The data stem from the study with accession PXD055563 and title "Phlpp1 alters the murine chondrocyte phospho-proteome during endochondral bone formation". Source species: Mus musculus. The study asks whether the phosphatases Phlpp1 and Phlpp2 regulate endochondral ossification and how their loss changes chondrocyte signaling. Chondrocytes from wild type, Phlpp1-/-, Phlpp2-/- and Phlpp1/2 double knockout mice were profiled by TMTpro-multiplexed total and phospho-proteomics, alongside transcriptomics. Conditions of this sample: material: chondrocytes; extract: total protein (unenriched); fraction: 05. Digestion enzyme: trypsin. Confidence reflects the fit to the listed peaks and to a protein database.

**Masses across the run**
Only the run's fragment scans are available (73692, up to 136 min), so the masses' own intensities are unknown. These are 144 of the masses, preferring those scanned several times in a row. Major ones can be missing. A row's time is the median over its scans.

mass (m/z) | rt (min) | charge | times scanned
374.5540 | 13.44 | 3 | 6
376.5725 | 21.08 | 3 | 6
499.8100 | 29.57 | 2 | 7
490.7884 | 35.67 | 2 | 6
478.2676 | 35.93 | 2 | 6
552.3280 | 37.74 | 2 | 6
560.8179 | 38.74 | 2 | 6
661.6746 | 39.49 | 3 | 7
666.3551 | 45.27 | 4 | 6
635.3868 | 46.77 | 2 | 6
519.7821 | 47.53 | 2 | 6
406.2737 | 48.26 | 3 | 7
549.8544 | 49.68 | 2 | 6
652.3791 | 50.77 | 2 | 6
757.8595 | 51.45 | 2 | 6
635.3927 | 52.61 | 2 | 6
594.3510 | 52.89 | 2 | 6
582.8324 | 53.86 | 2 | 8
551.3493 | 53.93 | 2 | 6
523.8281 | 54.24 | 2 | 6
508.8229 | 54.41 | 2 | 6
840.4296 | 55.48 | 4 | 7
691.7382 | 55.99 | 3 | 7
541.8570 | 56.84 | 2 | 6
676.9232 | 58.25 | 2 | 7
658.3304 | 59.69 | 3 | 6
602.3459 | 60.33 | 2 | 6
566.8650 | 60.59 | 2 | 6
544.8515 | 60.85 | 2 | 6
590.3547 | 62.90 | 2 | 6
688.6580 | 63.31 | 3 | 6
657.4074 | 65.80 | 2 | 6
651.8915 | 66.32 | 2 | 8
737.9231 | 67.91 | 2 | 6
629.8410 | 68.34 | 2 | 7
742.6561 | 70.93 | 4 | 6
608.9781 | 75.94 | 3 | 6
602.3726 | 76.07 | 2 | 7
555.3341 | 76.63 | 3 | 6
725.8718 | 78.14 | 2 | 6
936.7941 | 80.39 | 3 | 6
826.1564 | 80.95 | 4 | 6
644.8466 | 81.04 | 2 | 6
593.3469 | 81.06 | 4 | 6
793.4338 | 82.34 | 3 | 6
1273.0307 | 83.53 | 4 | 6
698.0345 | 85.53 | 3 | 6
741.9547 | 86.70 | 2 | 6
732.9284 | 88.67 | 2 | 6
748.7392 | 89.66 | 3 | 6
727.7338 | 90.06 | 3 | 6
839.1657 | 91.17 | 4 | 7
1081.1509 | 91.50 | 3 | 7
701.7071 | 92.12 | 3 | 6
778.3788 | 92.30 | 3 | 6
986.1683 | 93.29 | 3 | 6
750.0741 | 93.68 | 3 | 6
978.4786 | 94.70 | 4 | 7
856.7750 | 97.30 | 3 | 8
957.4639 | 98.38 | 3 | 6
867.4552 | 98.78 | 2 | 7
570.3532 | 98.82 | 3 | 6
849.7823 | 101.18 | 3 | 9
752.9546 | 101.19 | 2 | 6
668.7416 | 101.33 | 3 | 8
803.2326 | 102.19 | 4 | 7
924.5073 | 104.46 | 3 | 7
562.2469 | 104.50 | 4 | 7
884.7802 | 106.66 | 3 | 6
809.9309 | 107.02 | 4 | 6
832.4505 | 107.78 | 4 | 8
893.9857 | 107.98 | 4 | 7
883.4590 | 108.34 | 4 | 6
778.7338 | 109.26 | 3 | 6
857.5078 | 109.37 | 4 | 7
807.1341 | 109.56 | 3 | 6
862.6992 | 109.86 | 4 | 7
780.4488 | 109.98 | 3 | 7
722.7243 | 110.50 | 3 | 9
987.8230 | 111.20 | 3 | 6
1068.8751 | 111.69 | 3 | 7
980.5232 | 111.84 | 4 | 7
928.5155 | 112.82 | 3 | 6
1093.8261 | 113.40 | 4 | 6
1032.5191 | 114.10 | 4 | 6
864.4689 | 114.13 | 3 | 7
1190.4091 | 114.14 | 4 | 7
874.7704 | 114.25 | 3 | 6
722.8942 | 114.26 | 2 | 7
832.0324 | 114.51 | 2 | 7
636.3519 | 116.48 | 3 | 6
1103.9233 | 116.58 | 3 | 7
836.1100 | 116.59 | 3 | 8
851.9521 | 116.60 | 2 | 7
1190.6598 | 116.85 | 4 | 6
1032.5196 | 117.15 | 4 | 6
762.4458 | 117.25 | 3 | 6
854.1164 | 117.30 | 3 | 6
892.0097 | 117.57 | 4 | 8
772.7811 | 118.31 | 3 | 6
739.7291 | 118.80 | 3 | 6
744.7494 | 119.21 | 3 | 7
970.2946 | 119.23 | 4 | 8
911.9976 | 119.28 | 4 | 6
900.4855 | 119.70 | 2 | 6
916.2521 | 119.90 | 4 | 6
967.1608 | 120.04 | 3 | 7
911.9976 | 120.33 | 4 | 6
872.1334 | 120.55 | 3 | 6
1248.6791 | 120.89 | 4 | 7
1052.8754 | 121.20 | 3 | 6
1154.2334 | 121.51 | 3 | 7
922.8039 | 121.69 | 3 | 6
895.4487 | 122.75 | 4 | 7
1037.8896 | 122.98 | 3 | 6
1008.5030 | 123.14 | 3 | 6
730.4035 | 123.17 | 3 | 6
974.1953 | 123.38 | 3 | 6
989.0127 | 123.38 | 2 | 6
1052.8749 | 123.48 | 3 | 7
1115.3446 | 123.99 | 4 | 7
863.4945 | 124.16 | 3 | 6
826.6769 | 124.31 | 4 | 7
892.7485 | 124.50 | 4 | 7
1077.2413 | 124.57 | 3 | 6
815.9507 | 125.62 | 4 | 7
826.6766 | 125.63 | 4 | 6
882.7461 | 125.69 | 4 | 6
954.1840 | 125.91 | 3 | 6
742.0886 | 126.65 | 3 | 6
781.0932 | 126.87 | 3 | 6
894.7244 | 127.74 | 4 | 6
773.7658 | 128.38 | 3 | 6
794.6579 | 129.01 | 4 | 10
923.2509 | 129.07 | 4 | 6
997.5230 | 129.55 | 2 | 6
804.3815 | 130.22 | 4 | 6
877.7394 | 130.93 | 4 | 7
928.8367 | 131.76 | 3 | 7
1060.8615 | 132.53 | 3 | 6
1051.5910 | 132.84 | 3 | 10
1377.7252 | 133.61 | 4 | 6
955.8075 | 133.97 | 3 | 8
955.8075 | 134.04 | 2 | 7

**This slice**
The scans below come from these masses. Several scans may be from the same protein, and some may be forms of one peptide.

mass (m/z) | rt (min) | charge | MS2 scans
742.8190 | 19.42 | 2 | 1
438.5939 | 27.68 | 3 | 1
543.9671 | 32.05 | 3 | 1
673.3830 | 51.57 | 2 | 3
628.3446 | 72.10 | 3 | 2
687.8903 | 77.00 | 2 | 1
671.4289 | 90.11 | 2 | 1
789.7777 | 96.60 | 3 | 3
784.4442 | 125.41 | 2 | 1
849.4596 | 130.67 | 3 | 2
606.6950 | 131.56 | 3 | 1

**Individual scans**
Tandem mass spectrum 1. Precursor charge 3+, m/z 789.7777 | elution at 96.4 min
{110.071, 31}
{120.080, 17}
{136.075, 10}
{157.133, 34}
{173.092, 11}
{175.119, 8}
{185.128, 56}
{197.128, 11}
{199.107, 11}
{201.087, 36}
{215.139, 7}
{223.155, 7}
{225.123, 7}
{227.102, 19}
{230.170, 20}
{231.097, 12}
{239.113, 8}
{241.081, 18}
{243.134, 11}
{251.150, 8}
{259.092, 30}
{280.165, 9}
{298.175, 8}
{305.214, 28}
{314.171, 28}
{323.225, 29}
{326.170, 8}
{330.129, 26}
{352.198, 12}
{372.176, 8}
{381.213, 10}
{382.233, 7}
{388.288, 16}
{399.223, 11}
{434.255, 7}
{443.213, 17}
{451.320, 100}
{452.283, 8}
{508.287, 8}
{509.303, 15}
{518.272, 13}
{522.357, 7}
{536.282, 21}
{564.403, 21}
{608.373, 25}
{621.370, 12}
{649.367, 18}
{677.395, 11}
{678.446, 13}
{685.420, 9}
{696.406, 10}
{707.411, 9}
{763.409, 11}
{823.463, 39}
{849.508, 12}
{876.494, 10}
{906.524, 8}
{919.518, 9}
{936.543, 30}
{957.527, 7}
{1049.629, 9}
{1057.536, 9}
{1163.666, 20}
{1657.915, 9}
Rank 1: LAEELPSLTHLNLSGNNLK(tmtpro)
Estimated probability: 0.99
Source protein: Acidic leucine-rich nuclear phosphoprotein 32 family member B (Anp32b, Q9EST5)
Ion assignments: 110.071 [immonium H], 157.133 [a2], 185.128 [b2], 280.165 [internal LPS-H2O], 298.175 [internal LPS], 305.214 [intact tag], 314.171 [b3], 330.129 [internal AEE], 352.198 [internal LTH], 372.176 [internal EEL], 399.223 [internal PSLT], 443.213 [b4], 451.320 [y1], 536.282 [internal PSLTH], 564.403 [y2], 649.367 [internal PSLTHL], 678.446 [y3], 707.411 [y10++], 849.508 [y5], 906.524 [y14++], 919.518 [y6-NH3], 936.543 [y6], 1049.629 [y7], 1163.666 [y8]

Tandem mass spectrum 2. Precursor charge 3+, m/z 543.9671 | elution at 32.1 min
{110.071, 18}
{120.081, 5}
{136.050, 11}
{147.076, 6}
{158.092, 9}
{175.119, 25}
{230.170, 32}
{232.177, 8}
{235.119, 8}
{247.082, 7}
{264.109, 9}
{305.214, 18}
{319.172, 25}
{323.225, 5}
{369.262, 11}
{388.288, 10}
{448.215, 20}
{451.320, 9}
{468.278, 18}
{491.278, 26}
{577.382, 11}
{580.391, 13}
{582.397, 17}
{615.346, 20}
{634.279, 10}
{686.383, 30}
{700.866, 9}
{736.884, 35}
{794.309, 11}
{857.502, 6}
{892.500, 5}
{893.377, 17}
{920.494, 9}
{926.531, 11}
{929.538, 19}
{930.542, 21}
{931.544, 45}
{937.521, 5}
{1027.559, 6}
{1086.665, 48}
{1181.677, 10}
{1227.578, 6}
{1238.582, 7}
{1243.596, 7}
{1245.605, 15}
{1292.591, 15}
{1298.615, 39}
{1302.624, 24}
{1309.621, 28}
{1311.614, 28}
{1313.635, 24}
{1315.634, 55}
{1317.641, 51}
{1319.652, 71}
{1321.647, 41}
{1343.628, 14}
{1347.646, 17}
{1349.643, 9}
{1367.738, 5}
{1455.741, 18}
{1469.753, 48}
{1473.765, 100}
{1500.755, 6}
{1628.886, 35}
Rank 1: (tmtpro)-K(tmtpro)VC(cam)GEEGSR
Estimated probability: 0.90
Source protein: Epidermal growth factor receptor kinase substrate 8-like protein 2 (Eps8l2, Q99K30)
Ion assignments: 158.092 [y1-NH3], 175.119 [y1], 305.214 [intact tag], 319.172 [y3], 369.262 [b1++], 448.215 [y4], 634.279 [y6], 794.309 [y7], 893.377 [y8]

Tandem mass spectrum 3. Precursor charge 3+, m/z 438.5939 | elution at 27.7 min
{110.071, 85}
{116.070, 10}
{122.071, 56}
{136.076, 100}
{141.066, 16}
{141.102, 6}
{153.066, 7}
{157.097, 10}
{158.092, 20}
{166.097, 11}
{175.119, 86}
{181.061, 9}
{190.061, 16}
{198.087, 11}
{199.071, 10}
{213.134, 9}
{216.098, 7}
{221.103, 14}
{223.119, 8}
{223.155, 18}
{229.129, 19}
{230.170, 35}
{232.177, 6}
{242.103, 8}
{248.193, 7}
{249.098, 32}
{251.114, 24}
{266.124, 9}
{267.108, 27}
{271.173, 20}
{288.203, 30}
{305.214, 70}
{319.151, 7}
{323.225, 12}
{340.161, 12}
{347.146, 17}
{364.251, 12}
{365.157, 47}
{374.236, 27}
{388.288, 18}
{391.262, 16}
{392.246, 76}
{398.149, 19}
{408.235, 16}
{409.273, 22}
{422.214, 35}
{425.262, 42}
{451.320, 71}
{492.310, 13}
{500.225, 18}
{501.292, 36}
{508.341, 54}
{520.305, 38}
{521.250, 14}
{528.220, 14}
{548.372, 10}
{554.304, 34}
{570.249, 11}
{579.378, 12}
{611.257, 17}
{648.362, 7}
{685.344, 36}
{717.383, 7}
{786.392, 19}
Rank 1: (tmtpro)-SQQSAGK(tmtpro)
Estimated probability: 0.98
Source protein: H/ACA ribonucleoprotein complex subunit DKC1 (Dkc1, Q9ESX5)
Ion assignments: 305.214 [intact tag], 364.251 [a1], 392.246 [b1], 451.320 [y1], 492.310 [a2], 508.341 [y2], 520.305 [b2], 579.378 [y3], 648.362 [b3], 717.383 [b4-H2O]

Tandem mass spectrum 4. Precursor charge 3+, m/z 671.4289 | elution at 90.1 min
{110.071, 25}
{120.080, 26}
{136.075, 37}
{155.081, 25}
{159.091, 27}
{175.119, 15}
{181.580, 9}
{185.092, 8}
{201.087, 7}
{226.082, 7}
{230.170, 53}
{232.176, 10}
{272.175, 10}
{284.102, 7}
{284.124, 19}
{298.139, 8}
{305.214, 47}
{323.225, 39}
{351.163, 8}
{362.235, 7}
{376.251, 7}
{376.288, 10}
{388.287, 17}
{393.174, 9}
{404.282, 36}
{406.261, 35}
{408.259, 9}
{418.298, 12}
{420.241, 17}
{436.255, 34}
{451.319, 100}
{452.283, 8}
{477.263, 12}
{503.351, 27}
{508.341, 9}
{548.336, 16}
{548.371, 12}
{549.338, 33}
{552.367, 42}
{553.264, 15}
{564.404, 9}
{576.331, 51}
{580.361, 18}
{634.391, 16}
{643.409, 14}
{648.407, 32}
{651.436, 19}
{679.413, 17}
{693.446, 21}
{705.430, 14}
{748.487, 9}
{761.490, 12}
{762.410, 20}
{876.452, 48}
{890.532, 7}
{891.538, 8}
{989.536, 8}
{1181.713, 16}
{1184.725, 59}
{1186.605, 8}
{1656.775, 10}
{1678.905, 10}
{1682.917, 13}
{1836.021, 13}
Rank 1: unassigned

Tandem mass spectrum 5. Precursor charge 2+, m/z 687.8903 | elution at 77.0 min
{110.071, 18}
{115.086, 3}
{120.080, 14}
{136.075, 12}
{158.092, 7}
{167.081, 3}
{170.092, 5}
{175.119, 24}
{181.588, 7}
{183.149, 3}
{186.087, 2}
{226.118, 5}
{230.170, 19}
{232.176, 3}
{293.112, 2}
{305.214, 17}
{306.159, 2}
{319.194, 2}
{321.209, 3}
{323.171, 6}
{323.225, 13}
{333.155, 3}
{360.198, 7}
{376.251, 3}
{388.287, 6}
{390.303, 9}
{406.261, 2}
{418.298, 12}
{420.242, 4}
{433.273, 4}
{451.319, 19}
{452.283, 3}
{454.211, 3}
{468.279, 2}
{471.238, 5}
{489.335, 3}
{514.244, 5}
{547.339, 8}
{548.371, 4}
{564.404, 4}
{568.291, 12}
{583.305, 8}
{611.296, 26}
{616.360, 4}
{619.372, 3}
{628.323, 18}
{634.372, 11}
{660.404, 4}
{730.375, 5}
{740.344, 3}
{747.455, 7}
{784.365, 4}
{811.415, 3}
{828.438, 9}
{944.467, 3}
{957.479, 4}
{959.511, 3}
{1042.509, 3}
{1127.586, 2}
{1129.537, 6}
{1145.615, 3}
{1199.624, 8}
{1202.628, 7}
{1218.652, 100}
Rank 1: (tmtpro)-LESLPPQMR
Estimated probability: 0.99
Source protein: Protein flightless-1 homolog (Flii, Q9JJ28)
Ion assignments: 158.092 [y1-NH3], 175.119 [y1], 305.214 [intact tag], 306.159 [y2], 323.171 [internal PPQ], 390.303 [a1], 418.298 [b1], 454.211 [internal PPQM], 514.244 [y4-NH3], 547.339 [b2], 611.296 [y5-NH3], 616.360 [b3-H2O], 628.323 [y5], 634.372 [b3], 747.455 [b4], 811.415 [y7-NH3], 828.438 [y7], 957.479 [y8]

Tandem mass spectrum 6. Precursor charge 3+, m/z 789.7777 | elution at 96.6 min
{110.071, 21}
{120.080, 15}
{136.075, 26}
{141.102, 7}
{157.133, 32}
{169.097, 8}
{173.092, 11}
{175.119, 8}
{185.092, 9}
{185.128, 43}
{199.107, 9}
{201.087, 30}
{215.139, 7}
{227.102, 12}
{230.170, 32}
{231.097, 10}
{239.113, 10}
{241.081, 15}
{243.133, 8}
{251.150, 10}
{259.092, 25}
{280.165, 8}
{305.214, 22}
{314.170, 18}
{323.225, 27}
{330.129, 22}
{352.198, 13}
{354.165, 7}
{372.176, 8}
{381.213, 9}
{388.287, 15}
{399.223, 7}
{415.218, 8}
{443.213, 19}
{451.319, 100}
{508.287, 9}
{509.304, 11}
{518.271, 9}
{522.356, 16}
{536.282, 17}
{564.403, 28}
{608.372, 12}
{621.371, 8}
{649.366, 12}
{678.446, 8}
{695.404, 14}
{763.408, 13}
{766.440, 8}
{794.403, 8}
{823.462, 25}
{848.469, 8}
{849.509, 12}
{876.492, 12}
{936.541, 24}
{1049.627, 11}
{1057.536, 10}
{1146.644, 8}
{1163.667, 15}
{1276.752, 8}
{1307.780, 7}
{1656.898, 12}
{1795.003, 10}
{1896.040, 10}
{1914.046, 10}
The same precursor as scan 1 and at about the same time. Shared peaks include that scan's b4, y1, y2, y3, y5, y6, y7 and y8.
Rank 1: LAEELPSLTHLNLSGNNLK(tmtpro)
Estimated probability: 0.99
Source protein: Acidic leucine-rich nuclear phosphoprotein 32 family member B (Anp32b, Q9EST5)
Ion assignments: 110.071 [immonium H], 157.133 [a2], 185.128 [b2], 305.214 [intact tag], 314.170 [b3], 330.129 [internal AEE], 352.198 [internal LTH], 354.165 [internal EEL-H2O], 372.176 [internal EEL], 399.223 [internal PSLT], 415.218 [a4], 443.213 [b4], 451.319 [y1], 536.282 [internal PSLTH], 564.403 [y2], 649.366 [internal PSLTHL], 678.446 [y3], 849.509 [y5], 936.541 [y6], 1049.627 [y7], 1146.644 [y8-NH3], 1163.667 [y8], 1276.752 [y9], 1795.003 [y14-NH3]

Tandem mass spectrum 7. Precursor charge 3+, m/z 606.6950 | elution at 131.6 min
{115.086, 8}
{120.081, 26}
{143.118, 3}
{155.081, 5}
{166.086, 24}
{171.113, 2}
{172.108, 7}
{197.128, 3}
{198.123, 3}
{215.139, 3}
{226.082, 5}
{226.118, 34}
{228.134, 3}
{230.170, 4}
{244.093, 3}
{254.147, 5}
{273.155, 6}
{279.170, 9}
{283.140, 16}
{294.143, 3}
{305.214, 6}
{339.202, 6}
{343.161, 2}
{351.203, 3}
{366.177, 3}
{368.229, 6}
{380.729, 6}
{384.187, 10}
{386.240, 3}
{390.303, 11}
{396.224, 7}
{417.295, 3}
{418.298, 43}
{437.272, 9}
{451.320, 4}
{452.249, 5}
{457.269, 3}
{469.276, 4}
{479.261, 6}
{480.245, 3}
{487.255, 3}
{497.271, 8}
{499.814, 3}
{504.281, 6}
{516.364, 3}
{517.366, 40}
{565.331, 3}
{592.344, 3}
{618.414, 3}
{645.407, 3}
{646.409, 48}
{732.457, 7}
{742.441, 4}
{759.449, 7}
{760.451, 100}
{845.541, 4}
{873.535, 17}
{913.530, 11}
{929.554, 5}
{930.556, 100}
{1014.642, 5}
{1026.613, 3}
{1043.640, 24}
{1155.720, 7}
Rank 1: (tmtpro)-IVENLGILTGPQLF
Estimated probability: 0.99
Source protein: Epidermal growth factor receptor kinase substrate 8-like protein 2 (Eps8l2, Q99K30)
Ion assignments: 120.081 [immonium F], 143.118 [internal LG-CO], 155.081 [internal GP], 166.086 [y1], 171.113 [internal LG], 197.128 [internal LT-H2O], 198.123 [internal PQ-CO], 215.139 [internal LT], 226.082 [internal EN-H2O], 226.118 [internal PQ], 228.134 [internal NL], 244.093 [internal EN], 279.170 [y2], 283.140 [internal GPQ], 305.214 [intact tag], 339.202 [internal PQL], 343.161 [internal VEN], 384.187 [internal TGPQ], 390.303 [a1], 396.224 [internal GPQL], 418.298 [b1], 487.255 [y4-NH3], 504.281 [y4], 517.366 [b2], 618.414 [a3], 646.409 [b3], 732.457 [a4], 742.441 [b4-H2O], 760.451 [b4], 845.541 [a5], 873.535 [b5], 913.530 [b6-NH3], 930.556 [b6], 1026.613 [b7-NH3], 1043.640 [b7]

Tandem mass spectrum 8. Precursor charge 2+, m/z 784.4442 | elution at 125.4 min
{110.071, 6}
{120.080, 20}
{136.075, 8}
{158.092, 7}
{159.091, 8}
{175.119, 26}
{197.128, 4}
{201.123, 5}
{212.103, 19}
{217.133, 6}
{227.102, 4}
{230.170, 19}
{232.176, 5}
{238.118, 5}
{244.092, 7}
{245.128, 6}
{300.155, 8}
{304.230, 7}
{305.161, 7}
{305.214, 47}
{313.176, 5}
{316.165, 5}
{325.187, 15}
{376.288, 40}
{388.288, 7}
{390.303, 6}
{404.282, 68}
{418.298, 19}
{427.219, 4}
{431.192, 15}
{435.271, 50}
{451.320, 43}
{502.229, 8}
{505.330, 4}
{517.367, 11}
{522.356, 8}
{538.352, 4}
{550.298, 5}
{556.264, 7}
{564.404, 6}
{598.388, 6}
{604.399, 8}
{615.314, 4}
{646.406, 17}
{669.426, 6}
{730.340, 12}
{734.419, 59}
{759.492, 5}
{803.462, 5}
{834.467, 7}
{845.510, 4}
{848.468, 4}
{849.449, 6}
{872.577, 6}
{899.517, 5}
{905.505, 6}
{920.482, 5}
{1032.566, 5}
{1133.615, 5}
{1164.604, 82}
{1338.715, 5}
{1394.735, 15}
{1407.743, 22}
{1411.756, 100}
Rank 1: (tmtpro)-VPFADALDLFR
Estimated probability: 0.99
Source protein: DNA primase large subunit (Prim2, P33610)
Ion assignments: 120.080 [immonium F], 158.092 [y1-NH3], 175.119 [y1], 217.133 [internal PF-CO], 245.128 [internal PF], 300.155 [internal DAL], 305.161 [y2-NH3], 305.214 [intact tag], 316.165 [internal PFA], 376.288 [a1], 404.282 [b1], 431.192 [internal PFAD], 435.271 [y3], 502.229 [internal PFADA], 550.298 [y4], 615.314 [internal PFADAL], 734.419 [y6], 834.467 [b5], 849.449 [y7], 905.505 [b6], 920.482 [y8], 1133.615 [b8], 1164.604 [y10]

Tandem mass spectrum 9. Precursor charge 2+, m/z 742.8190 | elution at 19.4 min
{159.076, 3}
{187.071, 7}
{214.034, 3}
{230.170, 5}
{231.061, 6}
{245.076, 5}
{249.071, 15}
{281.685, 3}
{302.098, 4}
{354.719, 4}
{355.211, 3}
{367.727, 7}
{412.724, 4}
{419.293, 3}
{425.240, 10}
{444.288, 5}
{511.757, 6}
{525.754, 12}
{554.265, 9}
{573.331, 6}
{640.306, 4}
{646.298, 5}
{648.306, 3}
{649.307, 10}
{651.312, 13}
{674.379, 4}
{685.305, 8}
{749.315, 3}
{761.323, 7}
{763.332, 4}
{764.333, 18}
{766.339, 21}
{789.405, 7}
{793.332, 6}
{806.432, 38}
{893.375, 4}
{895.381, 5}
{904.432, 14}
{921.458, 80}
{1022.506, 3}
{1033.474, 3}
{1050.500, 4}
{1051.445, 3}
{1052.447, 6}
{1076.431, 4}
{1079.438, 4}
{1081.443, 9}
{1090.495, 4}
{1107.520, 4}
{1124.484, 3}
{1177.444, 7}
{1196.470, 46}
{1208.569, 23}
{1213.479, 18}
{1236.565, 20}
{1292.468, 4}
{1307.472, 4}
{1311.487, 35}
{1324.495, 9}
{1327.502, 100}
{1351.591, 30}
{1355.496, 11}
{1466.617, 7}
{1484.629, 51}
Rank 1: (tmtpro)-RETDDEGEDD
Estimated probability: 0.99
Source protein: Acidic leucine-rich nuclear phosphoprotein 32 family member B (Anp32b, Q9EST5)
Ion assignments: 231.061 [y2-H2O], 249.071 [y2], 302.098 [internal DEG], 525.754 [b6++], 554.265 [b7++], 573.331 [b2-NH3], 674.379 [b3-NH3], 789.405 [b4-NH3], 806.432 [b4], 904.432 [b5-NH3], 921.458 [b5], 1022.506 [a6], 1033.474 [b6-NH3], 1050.500 [b6], 1090.495 [b7-NH3], 1107.520 [b7], 1208.569 [a8], 1236.565 [b8], 1351.591 [b9], 1484.629 [prec]

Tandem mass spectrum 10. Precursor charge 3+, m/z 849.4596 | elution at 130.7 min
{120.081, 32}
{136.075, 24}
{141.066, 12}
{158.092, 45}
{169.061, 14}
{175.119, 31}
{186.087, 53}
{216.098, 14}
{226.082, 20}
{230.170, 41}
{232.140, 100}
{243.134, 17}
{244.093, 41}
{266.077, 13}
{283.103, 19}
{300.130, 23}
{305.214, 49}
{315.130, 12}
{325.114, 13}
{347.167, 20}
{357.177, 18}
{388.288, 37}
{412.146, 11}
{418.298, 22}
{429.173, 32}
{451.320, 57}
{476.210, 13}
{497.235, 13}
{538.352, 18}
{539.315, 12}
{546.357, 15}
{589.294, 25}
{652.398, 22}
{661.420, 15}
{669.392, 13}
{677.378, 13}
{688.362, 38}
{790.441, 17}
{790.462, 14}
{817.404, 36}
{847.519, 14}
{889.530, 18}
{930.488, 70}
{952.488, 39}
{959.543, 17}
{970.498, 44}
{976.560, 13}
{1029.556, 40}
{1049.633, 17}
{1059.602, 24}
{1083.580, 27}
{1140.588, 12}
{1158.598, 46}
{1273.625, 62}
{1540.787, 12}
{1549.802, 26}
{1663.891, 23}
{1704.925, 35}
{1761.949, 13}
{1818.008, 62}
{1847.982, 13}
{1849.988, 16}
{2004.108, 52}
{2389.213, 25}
Rank 1: NANELSVLK(tmtpro)DEVLEVLEDGR
Estimated probability: 0.99
Source protein: Epidermal growth factor receptor kinase substrate 8-like protein 2 (Eps8l2, Q99K30)
Ion assignments: 158.092 [a2], 169.061 [b2-NH3], 175.119 [y1], 186.087 [b2], 216.098 [internal NE-CO], 226.082 [internal NE-H2O], 232.140 [y2], 243.134 [internal EL], 244.093 [internal NE], 283.103 [b3-NH3], 300.130 [b3], 305.214 [intact tag], 315.130 [internal ANE], 347.167 [y3], 357.177 [internal NEL], 412.146 [b4-NH3], 429.173 [b4], 476.210 [y4], 589.294 [y5], 661.420 [internal LK(tmtpro)D], 677.378 [internal K(tmtpro)DE], 688.362 [y6], 790.462 [internal LK(tmtpro)DE], 817.404 [y7], 930.488 [y8], 959.543 [y14++], 1029.556 [y9], 1059.602 [y16++], 1140.588 [y10-H2O], 1158.598 [y10], 1273.625 [y11]

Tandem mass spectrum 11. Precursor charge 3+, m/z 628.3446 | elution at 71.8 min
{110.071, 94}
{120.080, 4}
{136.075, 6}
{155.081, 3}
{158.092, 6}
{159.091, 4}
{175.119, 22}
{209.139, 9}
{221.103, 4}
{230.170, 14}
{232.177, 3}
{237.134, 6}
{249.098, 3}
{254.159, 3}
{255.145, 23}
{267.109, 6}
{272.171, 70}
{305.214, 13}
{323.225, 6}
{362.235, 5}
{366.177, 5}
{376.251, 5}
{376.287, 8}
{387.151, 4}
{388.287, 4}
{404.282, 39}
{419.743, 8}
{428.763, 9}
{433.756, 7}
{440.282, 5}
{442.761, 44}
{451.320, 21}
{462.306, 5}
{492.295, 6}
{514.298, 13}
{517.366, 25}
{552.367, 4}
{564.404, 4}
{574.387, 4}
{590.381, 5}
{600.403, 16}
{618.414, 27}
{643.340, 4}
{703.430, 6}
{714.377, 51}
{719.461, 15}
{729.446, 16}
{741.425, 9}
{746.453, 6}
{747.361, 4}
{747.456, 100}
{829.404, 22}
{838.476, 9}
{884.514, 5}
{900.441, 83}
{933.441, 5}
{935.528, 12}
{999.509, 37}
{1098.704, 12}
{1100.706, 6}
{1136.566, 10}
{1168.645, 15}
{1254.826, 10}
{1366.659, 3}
Rank 1: (tmtpro)-VLTEHVADAELEPR
Estimated probability: 0.99
Source protein: 5-hydroxymethyl-dUMP N-hydrolase (Dnph1, Q80VJ3)
Ion assignments: 110.071 [immonium H], 158.092 [y1-NH3], 175.119 [y1], 209.139 [internal HV-CO], 237.134 [internal HV], 249.098 [internal EH-H2O], 254.159 [y2-H2O], 255.145 [y2-NH3], 267.109 [internal EH], 272.171 [y2], 305.214 [intact tag], 366.177 [internal EHV], 376.287 [a1], 387.151 [internal ADAE], 404.282 [b1], 433.756 [b5-H2O++], 442.761 [b5++], 492.295 [b6++], 514.298 [y4], 517.366 [b2], 600.403 [b3-H2O], 618.414 [b3], 643.340 [y5], 714.377 [y6], 719.461 [a4], 729.446 [b4-H2O], 747.456 [b4], 829.404 [y7], 884.514 [b5], 900.441 [y8], 999.509 [y9], 1136.566 [y10], 1366.659 [y12]

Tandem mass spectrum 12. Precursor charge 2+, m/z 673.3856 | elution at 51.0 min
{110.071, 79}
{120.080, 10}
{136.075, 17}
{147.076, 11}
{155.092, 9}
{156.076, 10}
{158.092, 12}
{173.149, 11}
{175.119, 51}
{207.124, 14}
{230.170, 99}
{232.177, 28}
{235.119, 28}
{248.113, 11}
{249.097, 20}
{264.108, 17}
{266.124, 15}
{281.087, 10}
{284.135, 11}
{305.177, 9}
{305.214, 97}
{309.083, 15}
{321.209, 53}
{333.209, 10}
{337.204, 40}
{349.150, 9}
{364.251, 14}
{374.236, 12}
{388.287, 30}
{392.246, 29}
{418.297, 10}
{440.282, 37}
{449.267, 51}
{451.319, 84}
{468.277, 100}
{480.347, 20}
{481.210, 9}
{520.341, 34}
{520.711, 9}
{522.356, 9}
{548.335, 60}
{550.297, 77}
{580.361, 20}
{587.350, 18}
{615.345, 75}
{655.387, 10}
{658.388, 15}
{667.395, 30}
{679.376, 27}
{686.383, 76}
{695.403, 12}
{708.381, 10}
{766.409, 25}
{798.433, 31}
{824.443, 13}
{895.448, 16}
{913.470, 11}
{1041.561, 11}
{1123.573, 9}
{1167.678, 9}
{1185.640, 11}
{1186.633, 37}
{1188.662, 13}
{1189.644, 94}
Rank 1: (tmtpro)-SGVMSEK(tmtpro)
Estimated probability: 0.99
Source protein: H/ACA ribonucleoprotein complex subunit DKC1 (Dkc1, Q9ESX5)
Ion assignments: 305.214 [intact tag], 364.251 [a1], 392.246 [b1], 449.267 [b2], 451.319 [y1], 520.341 [a3], 548.335 [b3], 580.361 [y2], 667.395 [y3], 679.376 [b4], 766.409 [b5], 798.433 [y4], 895.448 [b6]

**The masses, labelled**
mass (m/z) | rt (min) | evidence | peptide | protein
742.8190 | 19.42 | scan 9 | (tmtpro)-RETDDEGEDD | Anp32b
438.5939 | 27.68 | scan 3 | (tmtpro)-SQQSAGK(tmtpro) | Dkc1
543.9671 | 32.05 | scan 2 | (tmtpro)-K(tmtpro)VC(cam)GEEGSR | Eps8l2
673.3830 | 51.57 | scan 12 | (tmtpro)-SGVMSEK(tmtpro) | Dkc1
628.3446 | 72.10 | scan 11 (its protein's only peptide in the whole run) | (tmtpro)-VLTEHVADAELEPR | Dnph1 (rests on one peptide)
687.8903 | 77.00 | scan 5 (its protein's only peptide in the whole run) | (tmtpro)-LESLPPQMR | Flii (rests on one peptide)
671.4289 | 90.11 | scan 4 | unassigned | -
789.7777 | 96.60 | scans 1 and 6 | LAEELPSLTHLNLSGNNLK(tmtpro) | Anp32b
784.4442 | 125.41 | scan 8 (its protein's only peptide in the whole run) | (tmtpro)-VPFADALDLFR | Prim2 (rests on one peptide)
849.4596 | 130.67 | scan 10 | NANELSVLK(tmtpro)DEVLEVLEDGR | Eps8l2
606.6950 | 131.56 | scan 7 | (tmtpro)-IVENLGILTGPQLF | Eps8l2

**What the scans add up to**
- Scans 1, 6 and 9: 2 peptides of Acidic leucine-rich nuclear phosphoprotein 32 family member B (Anp32b, Q9EST5). These scans cover residues 83-101 and 263-272 of its 272 residues.
- Scans 2, 7 and 10: 3 peptides of Epidermal growth factor receptor kinase substrate 8-like protein 2 (Eps8l2, Q99K30). These scans cover residues 510-529, 649-662 and 671-679 of its 729 residues.
- Scans 3 and 12: 2 peptides of H/ACA ribonucleoprotein complex subunit DKC1 (Dkc1, Q9ESX5). These scans cover residues 145-151 and 251-257 of its 509 residues.